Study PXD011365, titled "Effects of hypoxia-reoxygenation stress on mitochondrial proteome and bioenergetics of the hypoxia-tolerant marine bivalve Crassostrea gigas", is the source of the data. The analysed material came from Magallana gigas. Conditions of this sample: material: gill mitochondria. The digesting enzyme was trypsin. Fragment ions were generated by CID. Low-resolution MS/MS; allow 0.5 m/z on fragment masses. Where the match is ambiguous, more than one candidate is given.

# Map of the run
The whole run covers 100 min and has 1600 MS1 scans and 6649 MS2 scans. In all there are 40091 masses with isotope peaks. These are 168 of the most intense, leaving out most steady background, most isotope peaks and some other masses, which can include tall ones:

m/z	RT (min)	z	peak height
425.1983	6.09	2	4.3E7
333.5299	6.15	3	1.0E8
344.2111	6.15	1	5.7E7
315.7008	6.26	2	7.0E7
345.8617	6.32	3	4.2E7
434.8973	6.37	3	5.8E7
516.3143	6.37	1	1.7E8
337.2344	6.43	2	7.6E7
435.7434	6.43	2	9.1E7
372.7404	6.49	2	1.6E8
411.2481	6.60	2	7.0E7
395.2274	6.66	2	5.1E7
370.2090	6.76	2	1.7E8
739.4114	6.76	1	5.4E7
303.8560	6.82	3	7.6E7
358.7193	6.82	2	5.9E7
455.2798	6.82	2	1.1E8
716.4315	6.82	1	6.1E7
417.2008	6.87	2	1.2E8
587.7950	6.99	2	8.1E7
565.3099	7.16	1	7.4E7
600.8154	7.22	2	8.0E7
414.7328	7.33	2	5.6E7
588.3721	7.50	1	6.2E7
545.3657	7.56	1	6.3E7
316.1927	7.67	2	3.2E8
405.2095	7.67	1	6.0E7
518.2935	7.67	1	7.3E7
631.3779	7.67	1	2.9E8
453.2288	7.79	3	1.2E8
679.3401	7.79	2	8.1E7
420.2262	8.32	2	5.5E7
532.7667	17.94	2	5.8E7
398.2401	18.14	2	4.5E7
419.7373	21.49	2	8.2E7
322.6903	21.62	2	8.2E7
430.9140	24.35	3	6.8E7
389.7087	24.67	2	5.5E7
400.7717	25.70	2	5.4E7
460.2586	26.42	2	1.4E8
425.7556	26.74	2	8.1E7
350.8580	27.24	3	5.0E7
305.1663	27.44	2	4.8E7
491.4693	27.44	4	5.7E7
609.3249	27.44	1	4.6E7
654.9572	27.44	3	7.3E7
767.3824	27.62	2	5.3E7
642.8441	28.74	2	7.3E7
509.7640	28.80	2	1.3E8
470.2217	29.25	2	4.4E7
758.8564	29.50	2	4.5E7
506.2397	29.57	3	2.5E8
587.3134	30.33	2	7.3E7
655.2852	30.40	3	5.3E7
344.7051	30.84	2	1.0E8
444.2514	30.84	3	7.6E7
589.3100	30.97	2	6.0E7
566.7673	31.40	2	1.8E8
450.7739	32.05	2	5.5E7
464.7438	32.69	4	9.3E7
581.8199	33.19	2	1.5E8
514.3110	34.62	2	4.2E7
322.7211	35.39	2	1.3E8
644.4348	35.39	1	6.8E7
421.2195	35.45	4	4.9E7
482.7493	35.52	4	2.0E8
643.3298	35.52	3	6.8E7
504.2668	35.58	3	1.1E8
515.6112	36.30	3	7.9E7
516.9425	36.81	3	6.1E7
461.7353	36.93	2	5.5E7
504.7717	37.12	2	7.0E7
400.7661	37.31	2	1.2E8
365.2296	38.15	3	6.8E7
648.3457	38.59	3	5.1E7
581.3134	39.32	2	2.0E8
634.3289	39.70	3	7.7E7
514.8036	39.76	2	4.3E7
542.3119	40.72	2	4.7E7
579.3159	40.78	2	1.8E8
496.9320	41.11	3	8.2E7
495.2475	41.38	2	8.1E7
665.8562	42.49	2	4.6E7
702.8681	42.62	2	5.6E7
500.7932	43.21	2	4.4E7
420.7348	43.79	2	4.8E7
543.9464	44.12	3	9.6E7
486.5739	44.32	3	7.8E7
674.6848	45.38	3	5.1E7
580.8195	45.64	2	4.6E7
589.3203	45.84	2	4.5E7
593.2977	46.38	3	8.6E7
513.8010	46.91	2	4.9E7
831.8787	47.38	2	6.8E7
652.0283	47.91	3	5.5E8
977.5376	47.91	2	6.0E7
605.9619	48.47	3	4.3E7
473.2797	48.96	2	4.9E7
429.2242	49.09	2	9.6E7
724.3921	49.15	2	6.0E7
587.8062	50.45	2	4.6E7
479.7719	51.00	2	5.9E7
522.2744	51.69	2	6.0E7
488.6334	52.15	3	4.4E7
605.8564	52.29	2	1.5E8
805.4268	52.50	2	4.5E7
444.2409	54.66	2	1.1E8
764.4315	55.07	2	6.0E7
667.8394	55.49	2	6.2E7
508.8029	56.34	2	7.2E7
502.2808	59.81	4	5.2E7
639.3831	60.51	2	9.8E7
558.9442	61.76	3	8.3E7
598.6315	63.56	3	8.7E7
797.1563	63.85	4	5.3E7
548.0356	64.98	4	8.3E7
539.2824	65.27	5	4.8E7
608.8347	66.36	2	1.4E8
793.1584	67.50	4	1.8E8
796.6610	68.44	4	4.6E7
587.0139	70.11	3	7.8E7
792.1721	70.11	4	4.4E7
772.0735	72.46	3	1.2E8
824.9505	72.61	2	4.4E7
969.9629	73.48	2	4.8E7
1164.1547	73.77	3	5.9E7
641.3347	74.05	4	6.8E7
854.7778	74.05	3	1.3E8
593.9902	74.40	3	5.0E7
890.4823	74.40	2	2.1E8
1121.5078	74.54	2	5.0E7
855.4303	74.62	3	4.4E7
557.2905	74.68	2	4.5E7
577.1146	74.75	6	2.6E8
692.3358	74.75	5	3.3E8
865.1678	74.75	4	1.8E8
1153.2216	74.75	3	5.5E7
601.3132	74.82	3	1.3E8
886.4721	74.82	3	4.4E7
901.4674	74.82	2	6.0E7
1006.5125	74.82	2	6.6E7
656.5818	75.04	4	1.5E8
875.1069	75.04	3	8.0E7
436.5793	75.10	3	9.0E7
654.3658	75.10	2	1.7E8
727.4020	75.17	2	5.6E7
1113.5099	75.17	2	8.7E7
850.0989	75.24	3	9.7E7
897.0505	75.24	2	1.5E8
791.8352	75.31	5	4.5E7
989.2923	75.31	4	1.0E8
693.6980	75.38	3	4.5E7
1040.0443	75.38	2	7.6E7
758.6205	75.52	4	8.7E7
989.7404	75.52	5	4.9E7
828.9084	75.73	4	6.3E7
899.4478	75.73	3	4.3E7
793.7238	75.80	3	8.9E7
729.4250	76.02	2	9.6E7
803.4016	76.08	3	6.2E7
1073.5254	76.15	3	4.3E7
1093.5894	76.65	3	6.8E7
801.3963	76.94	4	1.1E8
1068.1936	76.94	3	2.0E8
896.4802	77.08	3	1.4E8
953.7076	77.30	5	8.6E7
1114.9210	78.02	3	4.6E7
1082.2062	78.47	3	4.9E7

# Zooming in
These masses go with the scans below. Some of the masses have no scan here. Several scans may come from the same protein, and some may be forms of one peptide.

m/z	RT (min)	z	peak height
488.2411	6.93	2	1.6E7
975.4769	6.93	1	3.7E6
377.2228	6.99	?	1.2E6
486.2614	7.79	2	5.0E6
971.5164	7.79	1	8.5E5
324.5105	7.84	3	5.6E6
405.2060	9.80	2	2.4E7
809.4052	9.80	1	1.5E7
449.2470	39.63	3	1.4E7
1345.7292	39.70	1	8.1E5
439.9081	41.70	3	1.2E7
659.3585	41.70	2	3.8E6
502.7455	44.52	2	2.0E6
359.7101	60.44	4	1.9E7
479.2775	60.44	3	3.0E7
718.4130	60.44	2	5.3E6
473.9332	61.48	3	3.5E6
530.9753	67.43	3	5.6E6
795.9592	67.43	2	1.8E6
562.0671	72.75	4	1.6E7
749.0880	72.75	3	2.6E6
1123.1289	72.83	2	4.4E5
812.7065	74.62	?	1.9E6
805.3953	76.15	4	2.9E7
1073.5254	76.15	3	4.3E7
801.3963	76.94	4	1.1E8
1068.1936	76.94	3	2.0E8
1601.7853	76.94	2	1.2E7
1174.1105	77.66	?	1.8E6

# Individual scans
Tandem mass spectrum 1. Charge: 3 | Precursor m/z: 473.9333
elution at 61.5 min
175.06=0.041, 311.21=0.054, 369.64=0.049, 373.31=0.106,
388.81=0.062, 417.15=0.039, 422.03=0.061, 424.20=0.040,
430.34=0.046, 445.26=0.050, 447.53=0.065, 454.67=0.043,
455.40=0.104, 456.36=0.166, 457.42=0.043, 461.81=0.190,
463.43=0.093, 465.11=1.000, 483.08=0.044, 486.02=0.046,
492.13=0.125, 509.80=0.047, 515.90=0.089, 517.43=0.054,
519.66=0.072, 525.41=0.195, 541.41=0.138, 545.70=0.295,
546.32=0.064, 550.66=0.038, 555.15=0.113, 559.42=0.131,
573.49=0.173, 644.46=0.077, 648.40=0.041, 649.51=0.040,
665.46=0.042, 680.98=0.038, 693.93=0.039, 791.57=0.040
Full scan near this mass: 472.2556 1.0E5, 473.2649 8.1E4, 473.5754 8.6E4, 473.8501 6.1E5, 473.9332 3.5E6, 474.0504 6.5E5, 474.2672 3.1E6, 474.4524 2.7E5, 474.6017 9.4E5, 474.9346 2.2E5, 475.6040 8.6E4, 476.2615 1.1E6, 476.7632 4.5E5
Interpretation: TWTQKMVSALVR
Match probability: 30%
Lower-ranked matches: DYPSLSQIAVKAK 20%; something else 50%
Fragment ions (top candidate): 545.70 is y5; 644.46 is y6

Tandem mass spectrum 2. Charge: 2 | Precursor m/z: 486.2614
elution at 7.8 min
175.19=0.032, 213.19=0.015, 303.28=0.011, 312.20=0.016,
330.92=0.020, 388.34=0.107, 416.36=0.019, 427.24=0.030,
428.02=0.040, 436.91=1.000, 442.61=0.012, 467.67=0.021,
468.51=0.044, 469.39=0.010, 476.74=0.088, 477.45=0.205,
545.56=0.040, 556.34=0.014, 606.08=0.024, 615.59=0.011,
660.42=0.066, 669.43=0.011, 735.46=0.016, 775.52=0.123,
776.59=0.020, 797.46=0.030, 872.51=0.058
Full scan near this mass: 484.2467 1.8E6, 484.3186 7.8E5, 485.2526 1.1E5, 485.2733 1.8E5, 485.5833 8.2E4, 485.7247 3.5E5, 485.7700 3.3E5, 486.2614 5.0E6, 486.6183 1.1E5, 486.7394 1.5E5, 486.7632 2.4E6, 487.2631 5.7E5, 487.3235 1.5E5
Interpretation: VPDDELKR
Match probability: 99%
Fragment ions: 436.91 is y7 2+; 477.45 is prec-H2O 2+; 775.52 is y6; 388.34 is y6 2+; 660.42 is y5; 872.51 is y7; 545.56 is y4; 428.02 is y7-H2O 2+; 175.19 is y1; 797.46 is b7; 427.24 is b4; 330.92 is y5 2+; 776.59 is y6 13C; 416.36 is y3; 312.20 is b3; 556.34 is b5; 303.28 is y2; 669.43 is b6

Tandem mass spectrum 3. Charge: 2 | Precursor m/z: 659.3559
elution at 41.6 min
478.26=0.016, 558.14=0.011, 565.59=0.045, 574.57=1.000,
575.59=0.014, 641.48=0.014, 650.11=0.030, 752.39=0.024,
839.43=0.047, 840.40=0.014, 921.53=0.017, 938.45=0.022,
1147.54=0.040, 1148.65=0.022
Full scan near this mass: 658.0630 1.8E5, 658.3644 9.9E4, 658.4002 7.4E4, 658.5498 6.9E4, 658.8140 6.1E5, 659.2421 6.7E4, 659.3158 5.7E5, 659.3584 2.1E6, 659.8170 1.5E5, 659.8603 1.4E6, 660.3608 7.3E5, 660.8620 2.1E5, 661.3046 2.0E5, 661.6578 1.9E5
Interpretation: AVPEMTDLVSKK
Match probability: 90%
Fragment ions: 574.57 is y5 or y10 2+; 839.43 is b8-H2O; 565.59 is y10-H2O 2+; 1147.54 is y10; 938.45 is b9-H2O; 1148.65 is y10 13C; 840.40 is b8-H2O 13C

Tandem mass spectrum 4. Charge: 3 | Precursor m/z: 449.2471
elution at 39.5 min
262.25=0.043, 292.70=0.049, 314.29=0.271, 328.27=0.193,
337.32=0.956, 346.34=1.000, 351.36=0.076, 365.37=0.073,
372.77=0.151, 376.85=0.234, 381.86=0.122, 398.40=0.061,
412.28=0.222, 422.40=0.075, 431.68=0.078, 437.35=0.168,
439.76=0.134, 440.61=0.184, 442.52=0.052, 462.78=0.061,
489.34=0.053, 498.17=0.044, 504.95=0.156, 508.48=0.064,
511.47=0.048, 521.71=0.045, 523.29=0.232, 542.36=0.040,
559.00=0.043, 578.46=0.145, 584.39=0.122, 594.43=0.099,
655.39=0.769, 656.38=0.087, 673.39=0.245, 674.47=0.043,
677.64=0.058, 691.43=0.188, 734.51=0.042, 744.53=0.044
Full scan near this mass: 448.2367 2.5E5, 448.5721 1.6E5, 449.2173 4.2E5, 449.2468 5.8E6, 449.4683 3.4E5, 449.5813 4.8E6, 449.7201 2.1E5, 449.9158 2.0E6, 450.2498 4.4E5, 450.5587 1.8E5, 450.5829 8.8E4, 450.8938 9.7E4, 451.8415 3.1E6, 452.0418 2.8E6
Interpretation: FSHIVAPATAFGK
Match probability: 99%
Fragment ions: 346.34 is y7 2+; 337.32 is y7-H2O 2+; 655.39 is b6; 673.39 is y7-H2O; 376.85 is b7 2+; 523.29 is y5; 412.28 is b8 2+; 328.27 is b6 2+; 691.43 is y7; 372.77 is y8-H2O 2+; 381.86 is y8 2+; 584.39 is b5; 594.43 is y6; 656.38 is b6 13C; 351.36 is y3; 462.78 is b9 2+; 489.34 is b10-H2O 2+; 292.70 is b5 2+; 262.25 is y5 2+; 674.47 is y7-H2O 13C; 734.51 is b7-H2O

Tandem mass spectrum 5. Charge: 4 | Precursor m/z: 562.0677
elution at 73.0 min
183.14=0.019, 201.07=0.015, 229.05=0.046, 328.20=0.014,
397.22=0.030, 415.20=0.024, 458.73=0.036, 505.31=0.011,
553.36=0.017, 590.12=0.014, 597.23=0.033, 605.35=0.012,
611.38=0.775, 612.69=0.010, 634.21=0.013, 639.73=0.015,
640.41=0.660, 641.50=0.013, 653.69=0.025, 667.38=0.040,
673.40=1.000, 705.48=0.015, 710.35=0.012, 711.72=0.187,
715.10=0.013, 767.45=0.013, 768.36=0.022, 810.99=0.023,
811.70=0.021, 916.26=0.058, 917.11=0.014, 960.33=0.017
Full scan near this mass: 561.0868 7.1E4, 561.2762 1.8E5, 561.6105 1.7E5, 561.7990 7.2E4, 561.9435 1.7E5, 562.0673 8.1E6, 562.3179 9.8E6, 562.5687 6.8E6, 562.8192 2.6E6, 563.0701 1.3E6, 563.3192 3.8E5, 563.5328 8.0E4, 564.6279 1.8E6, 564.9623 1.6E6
Interpretation: LDVSPISDIIGIKDKETFVR
Match probability: 90%
Fragment ions: 673.40 is y18 3+; 611.38 is y16 3+; 640.41 is y17 3+; 711.72 is y19 3+; 916.26 is y16 2+; 229.05 is b2; 397.22 is b4-H2O; 653.69 is y11 2+; 415.20 is b4; 810.99 is y14 2+

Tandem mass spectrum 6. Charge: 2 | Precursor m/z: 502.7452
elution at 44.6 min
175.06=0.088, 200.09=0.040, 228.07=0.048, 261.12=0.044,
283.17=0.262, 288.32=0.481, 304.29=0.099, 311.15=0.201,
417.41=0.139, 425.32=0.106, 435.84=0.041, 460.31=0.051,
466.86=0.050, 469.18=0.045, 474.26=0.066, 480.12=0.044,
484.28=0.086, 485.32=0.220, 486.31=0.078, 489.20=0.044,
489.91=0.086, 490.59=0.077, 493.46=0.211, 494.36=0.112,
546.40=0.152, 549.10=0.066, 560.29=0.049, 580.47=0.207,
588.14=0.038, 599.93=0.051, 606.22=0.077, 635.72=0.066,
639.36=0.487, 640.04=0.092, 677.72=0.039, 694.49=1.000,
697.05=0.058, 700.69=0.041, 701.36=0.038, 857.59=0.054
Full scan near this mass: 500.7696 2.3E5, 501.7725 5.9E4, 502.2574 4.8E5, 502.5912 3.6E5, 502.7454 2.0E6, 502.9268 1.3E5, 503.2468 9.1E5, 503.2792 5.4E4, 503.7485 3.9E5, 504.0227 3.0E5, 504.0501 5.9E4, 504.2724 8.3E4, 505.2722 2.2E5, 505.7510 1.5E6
Interpretation: FYNYLER
Match probability: 99%
Fragment ions: 694.49 is y5; 283.17 is a2; 580.47 is y4; 311.15 is b2; 417.41 is y3; 425.32 is b3; 304.29 is y2; 175.06 is y1; 857.59 is y6; 701.36 is b5

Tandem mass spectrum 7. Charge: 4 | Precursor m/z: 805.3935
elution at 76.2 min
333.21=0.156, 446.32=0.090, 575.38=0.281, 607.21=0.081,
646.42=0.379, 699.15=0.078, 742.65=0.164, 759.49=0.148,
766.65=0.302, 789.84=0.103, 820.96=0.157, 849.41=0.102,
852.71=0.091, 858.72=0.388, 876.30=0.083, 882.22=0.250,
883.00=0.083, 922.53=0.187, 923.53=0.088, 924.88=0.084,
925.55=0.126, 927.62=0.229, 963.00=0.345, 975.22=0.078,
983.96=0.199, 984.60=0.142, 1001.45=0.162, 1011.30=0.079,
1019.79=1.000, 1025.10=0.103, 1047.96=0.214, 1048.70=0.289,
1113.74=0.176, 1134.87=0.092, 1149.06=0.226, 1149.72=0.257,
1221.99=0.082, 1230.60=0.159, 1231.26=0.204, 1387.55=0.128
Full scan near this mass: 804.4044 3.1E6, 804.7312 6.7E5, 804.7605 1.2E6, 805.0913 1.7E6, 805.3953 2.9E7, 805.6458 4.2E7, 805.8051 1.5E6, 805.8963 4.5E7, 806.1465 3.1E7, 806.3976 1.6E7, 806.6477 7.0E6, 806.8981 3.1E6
Interpretation: VLTEAGTKEDEYM[Oxidation]IGEAIAGMAYLAELDAK
Match probability: 90%
Fragment ions: 1019.79 is b19 2+; 646.42 is y6; 575.38 is y5; 927.62 is b17 2+; 1149.06 is b22 2+; 1047.96 is b20 2+; 983.96 is b18 2+; 922.53 is y8; 1113.74 is b21 2+; 742.65 is b13 2+; 1230.60 is b23 2+; 333.21 is y3; 759.49 is y7; 1387.55 is b26 2+; 446.32 is y4; 923.53 is y8 13C; 1011.30 is b19-NH3 2+; 975.22 is b18-H2O 2+

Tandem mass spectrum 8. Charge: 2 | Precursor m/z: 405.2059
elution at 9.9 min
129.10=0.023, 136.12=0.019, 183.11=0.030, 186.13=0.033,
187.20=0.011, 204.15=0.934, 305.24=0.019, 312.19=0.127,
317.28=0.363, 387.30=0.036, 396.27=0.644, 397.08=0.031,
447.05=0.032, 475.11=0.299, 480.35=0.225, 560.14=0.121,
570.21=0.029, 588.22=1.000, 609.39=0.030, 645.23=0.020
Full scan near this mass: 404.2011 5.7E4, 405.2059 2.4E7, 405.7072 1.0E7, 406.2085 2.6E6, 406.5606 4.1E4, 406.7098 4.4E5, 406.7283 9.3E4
Interpretation: EAEYIGK
Match probability: 99%
Fragment ions: 588.22 is b5-H2O; 204.15 is y2; 396.27 is prec-H2O 2+; 317.28 is y3; 475.11 is b4-H2O; 480.35 is y4; 312.19 is b3-H2O; 186.13 is y2-H2O; 609.39 is y5; 183.11 is b2-H2O; 129.10 is y1-H2O; 136.12 is immonium Y

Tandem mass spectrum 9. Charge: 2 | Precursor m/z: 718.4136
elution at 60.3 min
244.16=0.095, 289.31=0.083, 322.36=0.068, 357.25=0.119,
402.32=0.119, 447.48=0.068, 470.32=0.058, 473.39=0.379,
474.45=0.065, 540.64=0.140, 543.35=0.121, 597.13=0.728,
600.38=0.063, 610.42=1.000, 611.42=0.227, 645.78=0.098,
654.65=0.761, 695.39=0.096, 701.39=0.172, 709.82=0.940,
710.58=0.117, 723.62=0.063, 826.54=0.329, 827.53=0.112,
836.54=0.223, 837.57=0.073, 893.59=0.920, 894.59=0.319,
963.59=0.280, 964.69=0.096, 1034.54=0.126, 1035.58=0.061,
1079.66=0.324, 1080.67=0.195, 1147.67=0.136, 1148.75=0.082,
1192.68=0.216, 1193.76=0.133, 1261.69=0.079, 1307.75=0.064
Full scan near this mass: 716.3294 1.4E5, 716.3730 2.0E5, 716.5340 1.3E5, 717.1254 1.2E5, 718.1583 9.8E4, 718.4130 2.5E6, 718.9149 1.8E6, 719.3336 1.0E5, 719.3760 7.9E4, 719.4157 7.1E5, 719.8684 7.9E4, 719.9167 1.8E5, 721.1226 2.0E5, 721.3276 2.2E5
Interpretation: KDLWGLIHAINR
Match probability: 99%
Fragment ions: 610.42 is y5; 709.82 is prec-H2O 2+; 893.59 is y8; 654.65 is y11 2+; 597.13 is y10 2+; 473.39 is y4; 826.54 is b7; 1079.66 is y9; 894.59 is y8 13C; 963.59 is b8; 611.42 is y5 13C; 836.54 is y7; 1192.68 is y10; 1080.67 is y9 13C; 540.64 is y9 2+; 1147.67 is b10; 1193.76 is y10 13C; 1034.54 is b9; 543.35 is b4; 402.32 is y3; 357.25 is b3; 827.53 is b7 13C; 964.69 is b8 13C; 695.39 is b6-H2O; 244.16 is b2; 289.31 is y2; 1148.75 is b10 13C; 1261.69 is b11; 837.57 is y7 13C; 447.48 is y8 2+; 474.45 is y4 13C; 1307.75 is y11; 723.62 is y6; 600.38 is b5; 1035.58 is b9 13C

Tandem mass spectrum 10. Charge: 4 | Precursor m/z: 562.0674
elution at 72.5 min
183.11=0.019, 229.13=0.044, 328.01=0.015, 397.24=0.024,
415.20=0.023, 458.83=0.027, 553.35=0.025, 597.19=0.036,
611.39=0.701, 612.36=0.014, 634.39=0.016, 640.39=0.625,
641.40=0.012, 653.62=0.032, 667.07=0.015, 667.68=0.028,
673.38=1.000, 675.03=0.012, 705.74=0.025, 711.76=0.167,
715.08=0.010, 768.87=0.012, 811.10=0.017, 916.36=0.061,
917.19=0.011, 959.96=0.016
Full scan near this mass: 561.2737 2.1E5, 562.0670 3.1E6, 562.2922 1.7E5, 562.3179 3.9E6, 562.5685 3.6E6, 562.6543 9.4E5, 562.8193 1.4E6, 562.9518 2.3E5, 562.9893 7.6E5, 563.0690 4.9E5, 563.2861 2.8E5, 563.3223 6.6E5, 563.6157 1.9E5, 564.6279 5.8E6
The same precursor as scan 5. The peaks in common include that scan's b2, b4, y11 2+, y16 2+, y16 3+, y17 3+, y18 3+ and y19 3+.
Interpretation: LDVSPISDIIGIKDKETFVR
Match probability: 90%
Fragment ions: 673.38 is y18 3+; 611.39 is y16 3+; 640.39 is y17 3+; 711.76 is y19 3+; 916.36 is y16 2+; 229.13 is b2; 653.62 is y11 2+; 397.24 is b4-H2O; 415.20 is b4

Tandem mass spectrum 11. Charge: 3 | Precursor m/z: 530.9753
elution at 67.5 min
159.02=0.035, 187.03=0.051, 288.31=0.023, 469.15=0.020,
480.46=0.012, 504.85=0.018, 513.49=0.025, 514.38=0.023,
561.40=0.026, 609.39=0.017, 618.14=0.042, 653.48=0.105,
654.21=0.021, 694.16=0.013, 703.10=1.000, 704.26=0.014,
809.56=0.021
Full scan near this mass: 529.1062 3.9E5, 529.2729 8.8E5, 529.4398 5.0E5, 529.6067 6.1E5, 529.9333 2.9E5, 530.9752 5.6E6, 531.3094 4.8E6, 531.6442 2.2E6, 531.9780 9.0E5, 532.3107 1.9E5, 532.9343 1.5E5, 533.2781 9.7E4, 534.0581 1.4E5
Interpretation: SVVALIAKEAEYIGK
Match probability: 99%
Fragment ions: 703.10 is y13 2+; 653.48 is y12 2+; 618.14 is y11 2+; 561.40 is y10 2+; 809.56 is y7; 609.39 is y5

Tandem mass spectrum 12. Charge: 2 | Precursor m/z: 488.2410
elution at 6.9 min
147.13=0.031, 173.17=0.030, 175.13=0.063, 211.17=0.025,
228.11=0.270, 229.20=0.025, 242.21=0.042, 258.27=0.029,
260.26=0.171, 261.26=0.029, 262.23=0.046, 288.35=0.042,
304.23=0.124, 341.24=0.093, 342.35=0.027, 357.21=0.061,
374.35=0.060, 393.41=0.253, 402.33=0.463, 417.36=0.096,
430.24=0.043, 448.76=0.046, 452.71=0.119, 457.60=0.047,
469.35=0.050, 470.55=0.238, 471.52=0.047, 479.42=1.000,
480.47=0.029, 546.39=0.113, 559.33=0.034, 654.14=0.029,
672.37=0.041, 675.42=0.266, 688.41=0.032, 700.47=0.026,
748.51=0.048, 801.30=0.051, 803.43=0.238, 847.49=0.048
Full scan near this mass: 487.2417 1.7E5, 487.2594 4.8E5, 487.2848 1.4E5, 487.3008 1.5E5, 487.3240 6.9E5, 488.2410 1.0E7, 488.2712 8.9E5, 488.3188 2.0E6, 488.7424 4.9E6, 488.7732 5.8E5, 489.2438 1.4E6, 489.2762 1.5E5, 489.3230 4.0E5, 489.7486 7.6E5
Interpretation: ATQEEIER
Match probability: 99%
Fragment ions: 479.42 is prec-H2O 2+; 402.33 is y6 2+; 675.42 is y5; 393.41 is y6-H2O 2+; 803.43 is y6; 304.23 is y2; 452.71 is y7 2+; 546.39 is y4; 417.36 is y3; 175.13 is y1; 801.30 is b7; 430.24 is b4; 672.37 is b6; 559.33 is b5; 173.17 is b2

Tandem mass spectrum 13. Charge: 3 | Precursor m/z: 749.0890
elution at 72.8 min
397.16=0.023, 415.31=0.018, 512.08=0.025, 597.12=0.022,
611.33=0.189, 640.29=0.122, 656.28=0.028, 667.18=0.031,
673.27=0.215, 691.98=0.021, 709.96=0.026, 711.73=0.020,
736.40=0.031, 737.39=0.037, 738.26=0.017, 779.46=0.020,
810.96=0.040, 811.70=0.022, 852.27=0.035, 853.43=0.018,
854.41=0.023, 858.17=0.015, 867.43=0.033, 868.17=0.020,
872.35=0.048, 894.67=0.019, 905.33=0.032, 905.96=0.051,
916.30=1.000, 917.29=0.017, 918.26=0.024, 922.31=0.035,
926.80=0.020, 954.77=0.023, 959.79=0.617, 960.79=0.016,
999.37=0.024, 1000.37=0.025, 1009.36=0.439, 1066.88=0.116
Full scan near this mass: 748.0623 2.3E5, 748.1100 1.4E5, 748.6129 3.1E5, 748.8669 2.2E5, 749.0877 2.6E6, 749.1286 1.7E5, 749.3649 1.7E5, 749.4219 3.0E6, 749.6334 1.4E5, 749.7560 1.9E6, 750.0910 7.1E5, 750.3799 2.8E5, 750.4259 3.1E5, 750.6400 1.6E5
The same neutral mass as scan 5, in a different charge state and at about the same time. The peaks in common include that scan's y14 2+, y16 2+, y16 3+, y17 3+ and y18 3+.
Interpretation: LDVSPISDIIGIKDKETFVR
Match probability: 99%
Fragment ions: 916.30 is y16 2+; 959.79 is y17 2+; 1009.36 is y18 2+; 673.27 is y18 3+; 611.33 is y16 3+; 640.29 is y17 3+; 1066.88 is y19 2+; 810.96 is y14 2+; 867.43 is y15 2+; 709.96 is y12 2+; 397.16 is b4-H2O; 597.12 is y10 2+; 779.46 is y6

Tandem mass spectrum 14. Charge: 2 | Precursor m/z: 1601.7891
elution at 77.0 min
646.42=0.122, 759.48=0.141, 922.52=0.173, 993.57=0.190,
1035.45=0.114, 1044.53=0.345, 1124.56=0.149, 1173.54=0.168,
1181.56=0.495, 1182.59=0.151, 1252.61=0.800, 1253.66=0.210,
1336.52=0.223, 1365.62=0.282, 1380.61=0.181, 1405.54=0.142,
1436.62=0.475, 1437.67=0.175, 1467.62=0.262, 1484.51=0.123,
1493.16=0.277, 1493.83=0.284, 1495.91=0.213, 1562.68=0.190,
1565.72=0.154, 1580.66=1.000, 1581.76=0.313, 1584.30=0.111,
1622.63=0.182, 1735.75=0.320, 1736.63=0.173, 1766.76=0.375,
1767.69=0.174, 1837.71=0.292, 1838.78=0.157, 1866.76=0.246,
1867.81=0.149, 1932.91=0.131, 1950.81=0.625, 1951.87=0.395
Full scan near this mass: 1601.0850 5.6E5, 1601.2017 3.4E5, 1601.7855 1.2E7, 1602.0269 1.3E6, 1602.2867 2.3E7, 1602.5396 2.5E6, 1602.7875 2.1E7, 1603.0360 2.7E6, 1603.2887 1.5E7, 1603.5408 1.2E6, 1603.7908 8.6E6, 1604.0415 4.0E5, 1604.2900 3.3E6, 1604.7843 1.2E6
Relative to scan 7, this peptide measures about 15.98 Da lighter. The peaks in common include scan 7's y6, y7 and y8.
Interpretation: VLTEAGTKEDEYMIGEAIAGMAYLAELDAK
Match probability: 99%
Fragment ions: 1580.66 is b14; 1252.61 is y12; 1950.81 is b18; 1181.56 is y11; 1436.62 is y14; 1951.87 is b18 13C; 1766.76 is b16; 1044.53 is b10; 1735.75 is y17; 1581.76 is b14 13C; 1837.71 is b17; 1365.62 is y13; 1493.16 is b28 2+; 1467.62 is b13; 1866.76 is y18; 1336.52 is b12; 1495.91 is y28 2+; 1253.66 is y12 13C; 993.57 is y9; 1562.68 is b14-H2O; 1622.63 is y16; 1380.61 is y26 2+; 1437.67 is y14 13C; 1767.69 is b16 13C; 922.52 is y8; 1736.63 is y17 13C; 1173.54 is b11; 1838.78 is b17 13C; 1565.72 is y15; 1182.59 is y11 13C; 1867.81 is y18 13C; 1124.56 is y10; 759.48 is y7; 1932.91 is b18-H2O; 646.42 is y6

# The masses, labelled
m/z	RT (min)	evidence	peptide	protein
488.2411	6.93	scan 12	ATQEEIER	Uncharacterized protein (A0A8W8M9W7)
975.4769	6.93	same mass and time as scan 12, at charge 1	ATQEEIER	Uncharacterized protein (A0A8W8M9W7)
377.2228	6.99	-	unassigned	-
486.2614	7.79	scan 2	VPDDELKR	Uncharacterized protein (A0A8W8M9W7)
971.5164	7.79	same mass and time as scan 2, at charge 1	VPDDELKR	Uncharacterized protein (A0A8W8M9W7)
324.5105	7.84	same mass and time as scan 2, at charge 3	VPDDELKR	Uncharacterized protein (A0A8W8M9W7)
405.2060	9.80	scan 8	EAEYIGK	Uncharacterized protein (A0A8W8M9W7)
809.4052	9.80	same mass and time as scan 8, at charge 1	EAEYIGK	Uncharacterized protein (A0A8W8M9W7)
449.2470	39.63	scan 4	FSHIVAPATAFGK	Electron transfer flavoprotein subunit alpha (A0A8W8HS69)
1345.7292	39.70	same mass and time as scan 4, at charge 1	FSHIVAPATAFGK	Electron transfer flavoprotein subunit alpha (A0A8W8HS69)
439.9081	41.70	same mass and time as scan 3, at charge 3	AVPEMTDLVSKK	Electron transfer flavoprotein subunit alpha (A0A8W8HS69)
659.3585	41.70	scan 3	AVPEMTDLVSKK	Electron transfer flavoprotein subunit alpha (A0A8W8HS69)
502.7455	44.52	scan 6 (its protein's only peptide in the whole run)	FYNYLER	cystathionine gamma-lyase (K1RR14) (rests on one peptide)
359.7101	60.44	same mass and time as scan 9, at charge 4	KDLWGLIHAINR	Uncharacterized protein (A0A8W8M9W7)
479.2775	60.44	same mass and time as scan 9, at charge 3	KDLWGLIHAINR	Uncharacterized protein (A0A8W8M9W7)
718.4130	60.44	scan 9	KDLWGLIHAINR	Uncharacterized protein (A0A8W8M9W7)
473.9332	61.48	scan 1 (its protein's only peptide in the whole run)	TWTQKMVSALVR (only a guess)	Ectopic P granules protein 5-like protein (A0A8W8LR64), if the peptide is right (rests on one peptide)
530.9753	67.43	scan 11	SVVALIAKEAEYIGK	Uncharacterized protein (A0A8W8M9W7)
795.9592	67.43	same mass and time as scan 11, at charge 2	SVVALIAKEAEYIGK	Uncharacterized protein (A0A8W8M9W7)
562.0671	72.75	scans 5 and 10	LDVSPISDIIGIKDKETFVR	Electron transfer flavoprotein subunit alpha (A0A8W8HS69)
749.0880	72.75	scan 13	LDVSPISDIIGIKDKETFVR	Electron transfer flavoprotein subunit alpha (A0A8W8HS69)
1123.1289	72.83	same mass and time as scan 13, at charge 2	LDVSPISDIIGIKDKETFVR	Electron transfer flavoprotein subunit alpha (A0A8W8HS69)
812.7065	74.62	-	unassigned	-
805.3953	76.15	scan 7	VLTEAGTKEDEYM[Oxidation]IGEAIAGMAYLAELDAK	Uncharacterized protein (A0A8W8M9W7)
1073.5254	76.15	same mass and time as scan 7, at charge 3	VLTEAGTKEDEYM[Oxidation]IGEAIAGMAYLAELDAK	Uncharacterized protein (A0A8W8M9W7)
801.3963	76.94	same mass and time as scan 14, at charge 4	VLTEAGTKEDEYMIGEAIAGMAYLAELDAK	Uncharacterized protein (A0A8W8M9W7)
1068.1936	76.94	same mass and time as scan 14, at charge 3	VLTEAGTKEDEYMIGEAIAGMAYLAELDAK	Uncharacterized protein (A0A8W8M9W7)
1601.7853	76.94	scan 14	VLTEAGTKEDEYMIGEAIAGMAYLAELDAK	Uncharacterized protein (A0A8W8M9W7)
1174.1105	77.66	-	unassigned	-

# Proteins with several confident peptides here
- Scans 2, 7, 8, 9, 11, 12 and 14: 6 peptides of Uncharacterized protein (A0A8W8M9W7, Magallana gigas). These scans cover residues 198-213, 220-261 and 327-341 of its 388 residues.
- Scans 3, 4, 5, 10 and 13: 3 peptides of Electron transfer flavoprotein subunit alpha (A0A8W8HS69, Magallana gigas). These scans cover residues 106-118, 128-147 and 324-335 of its 335 residues.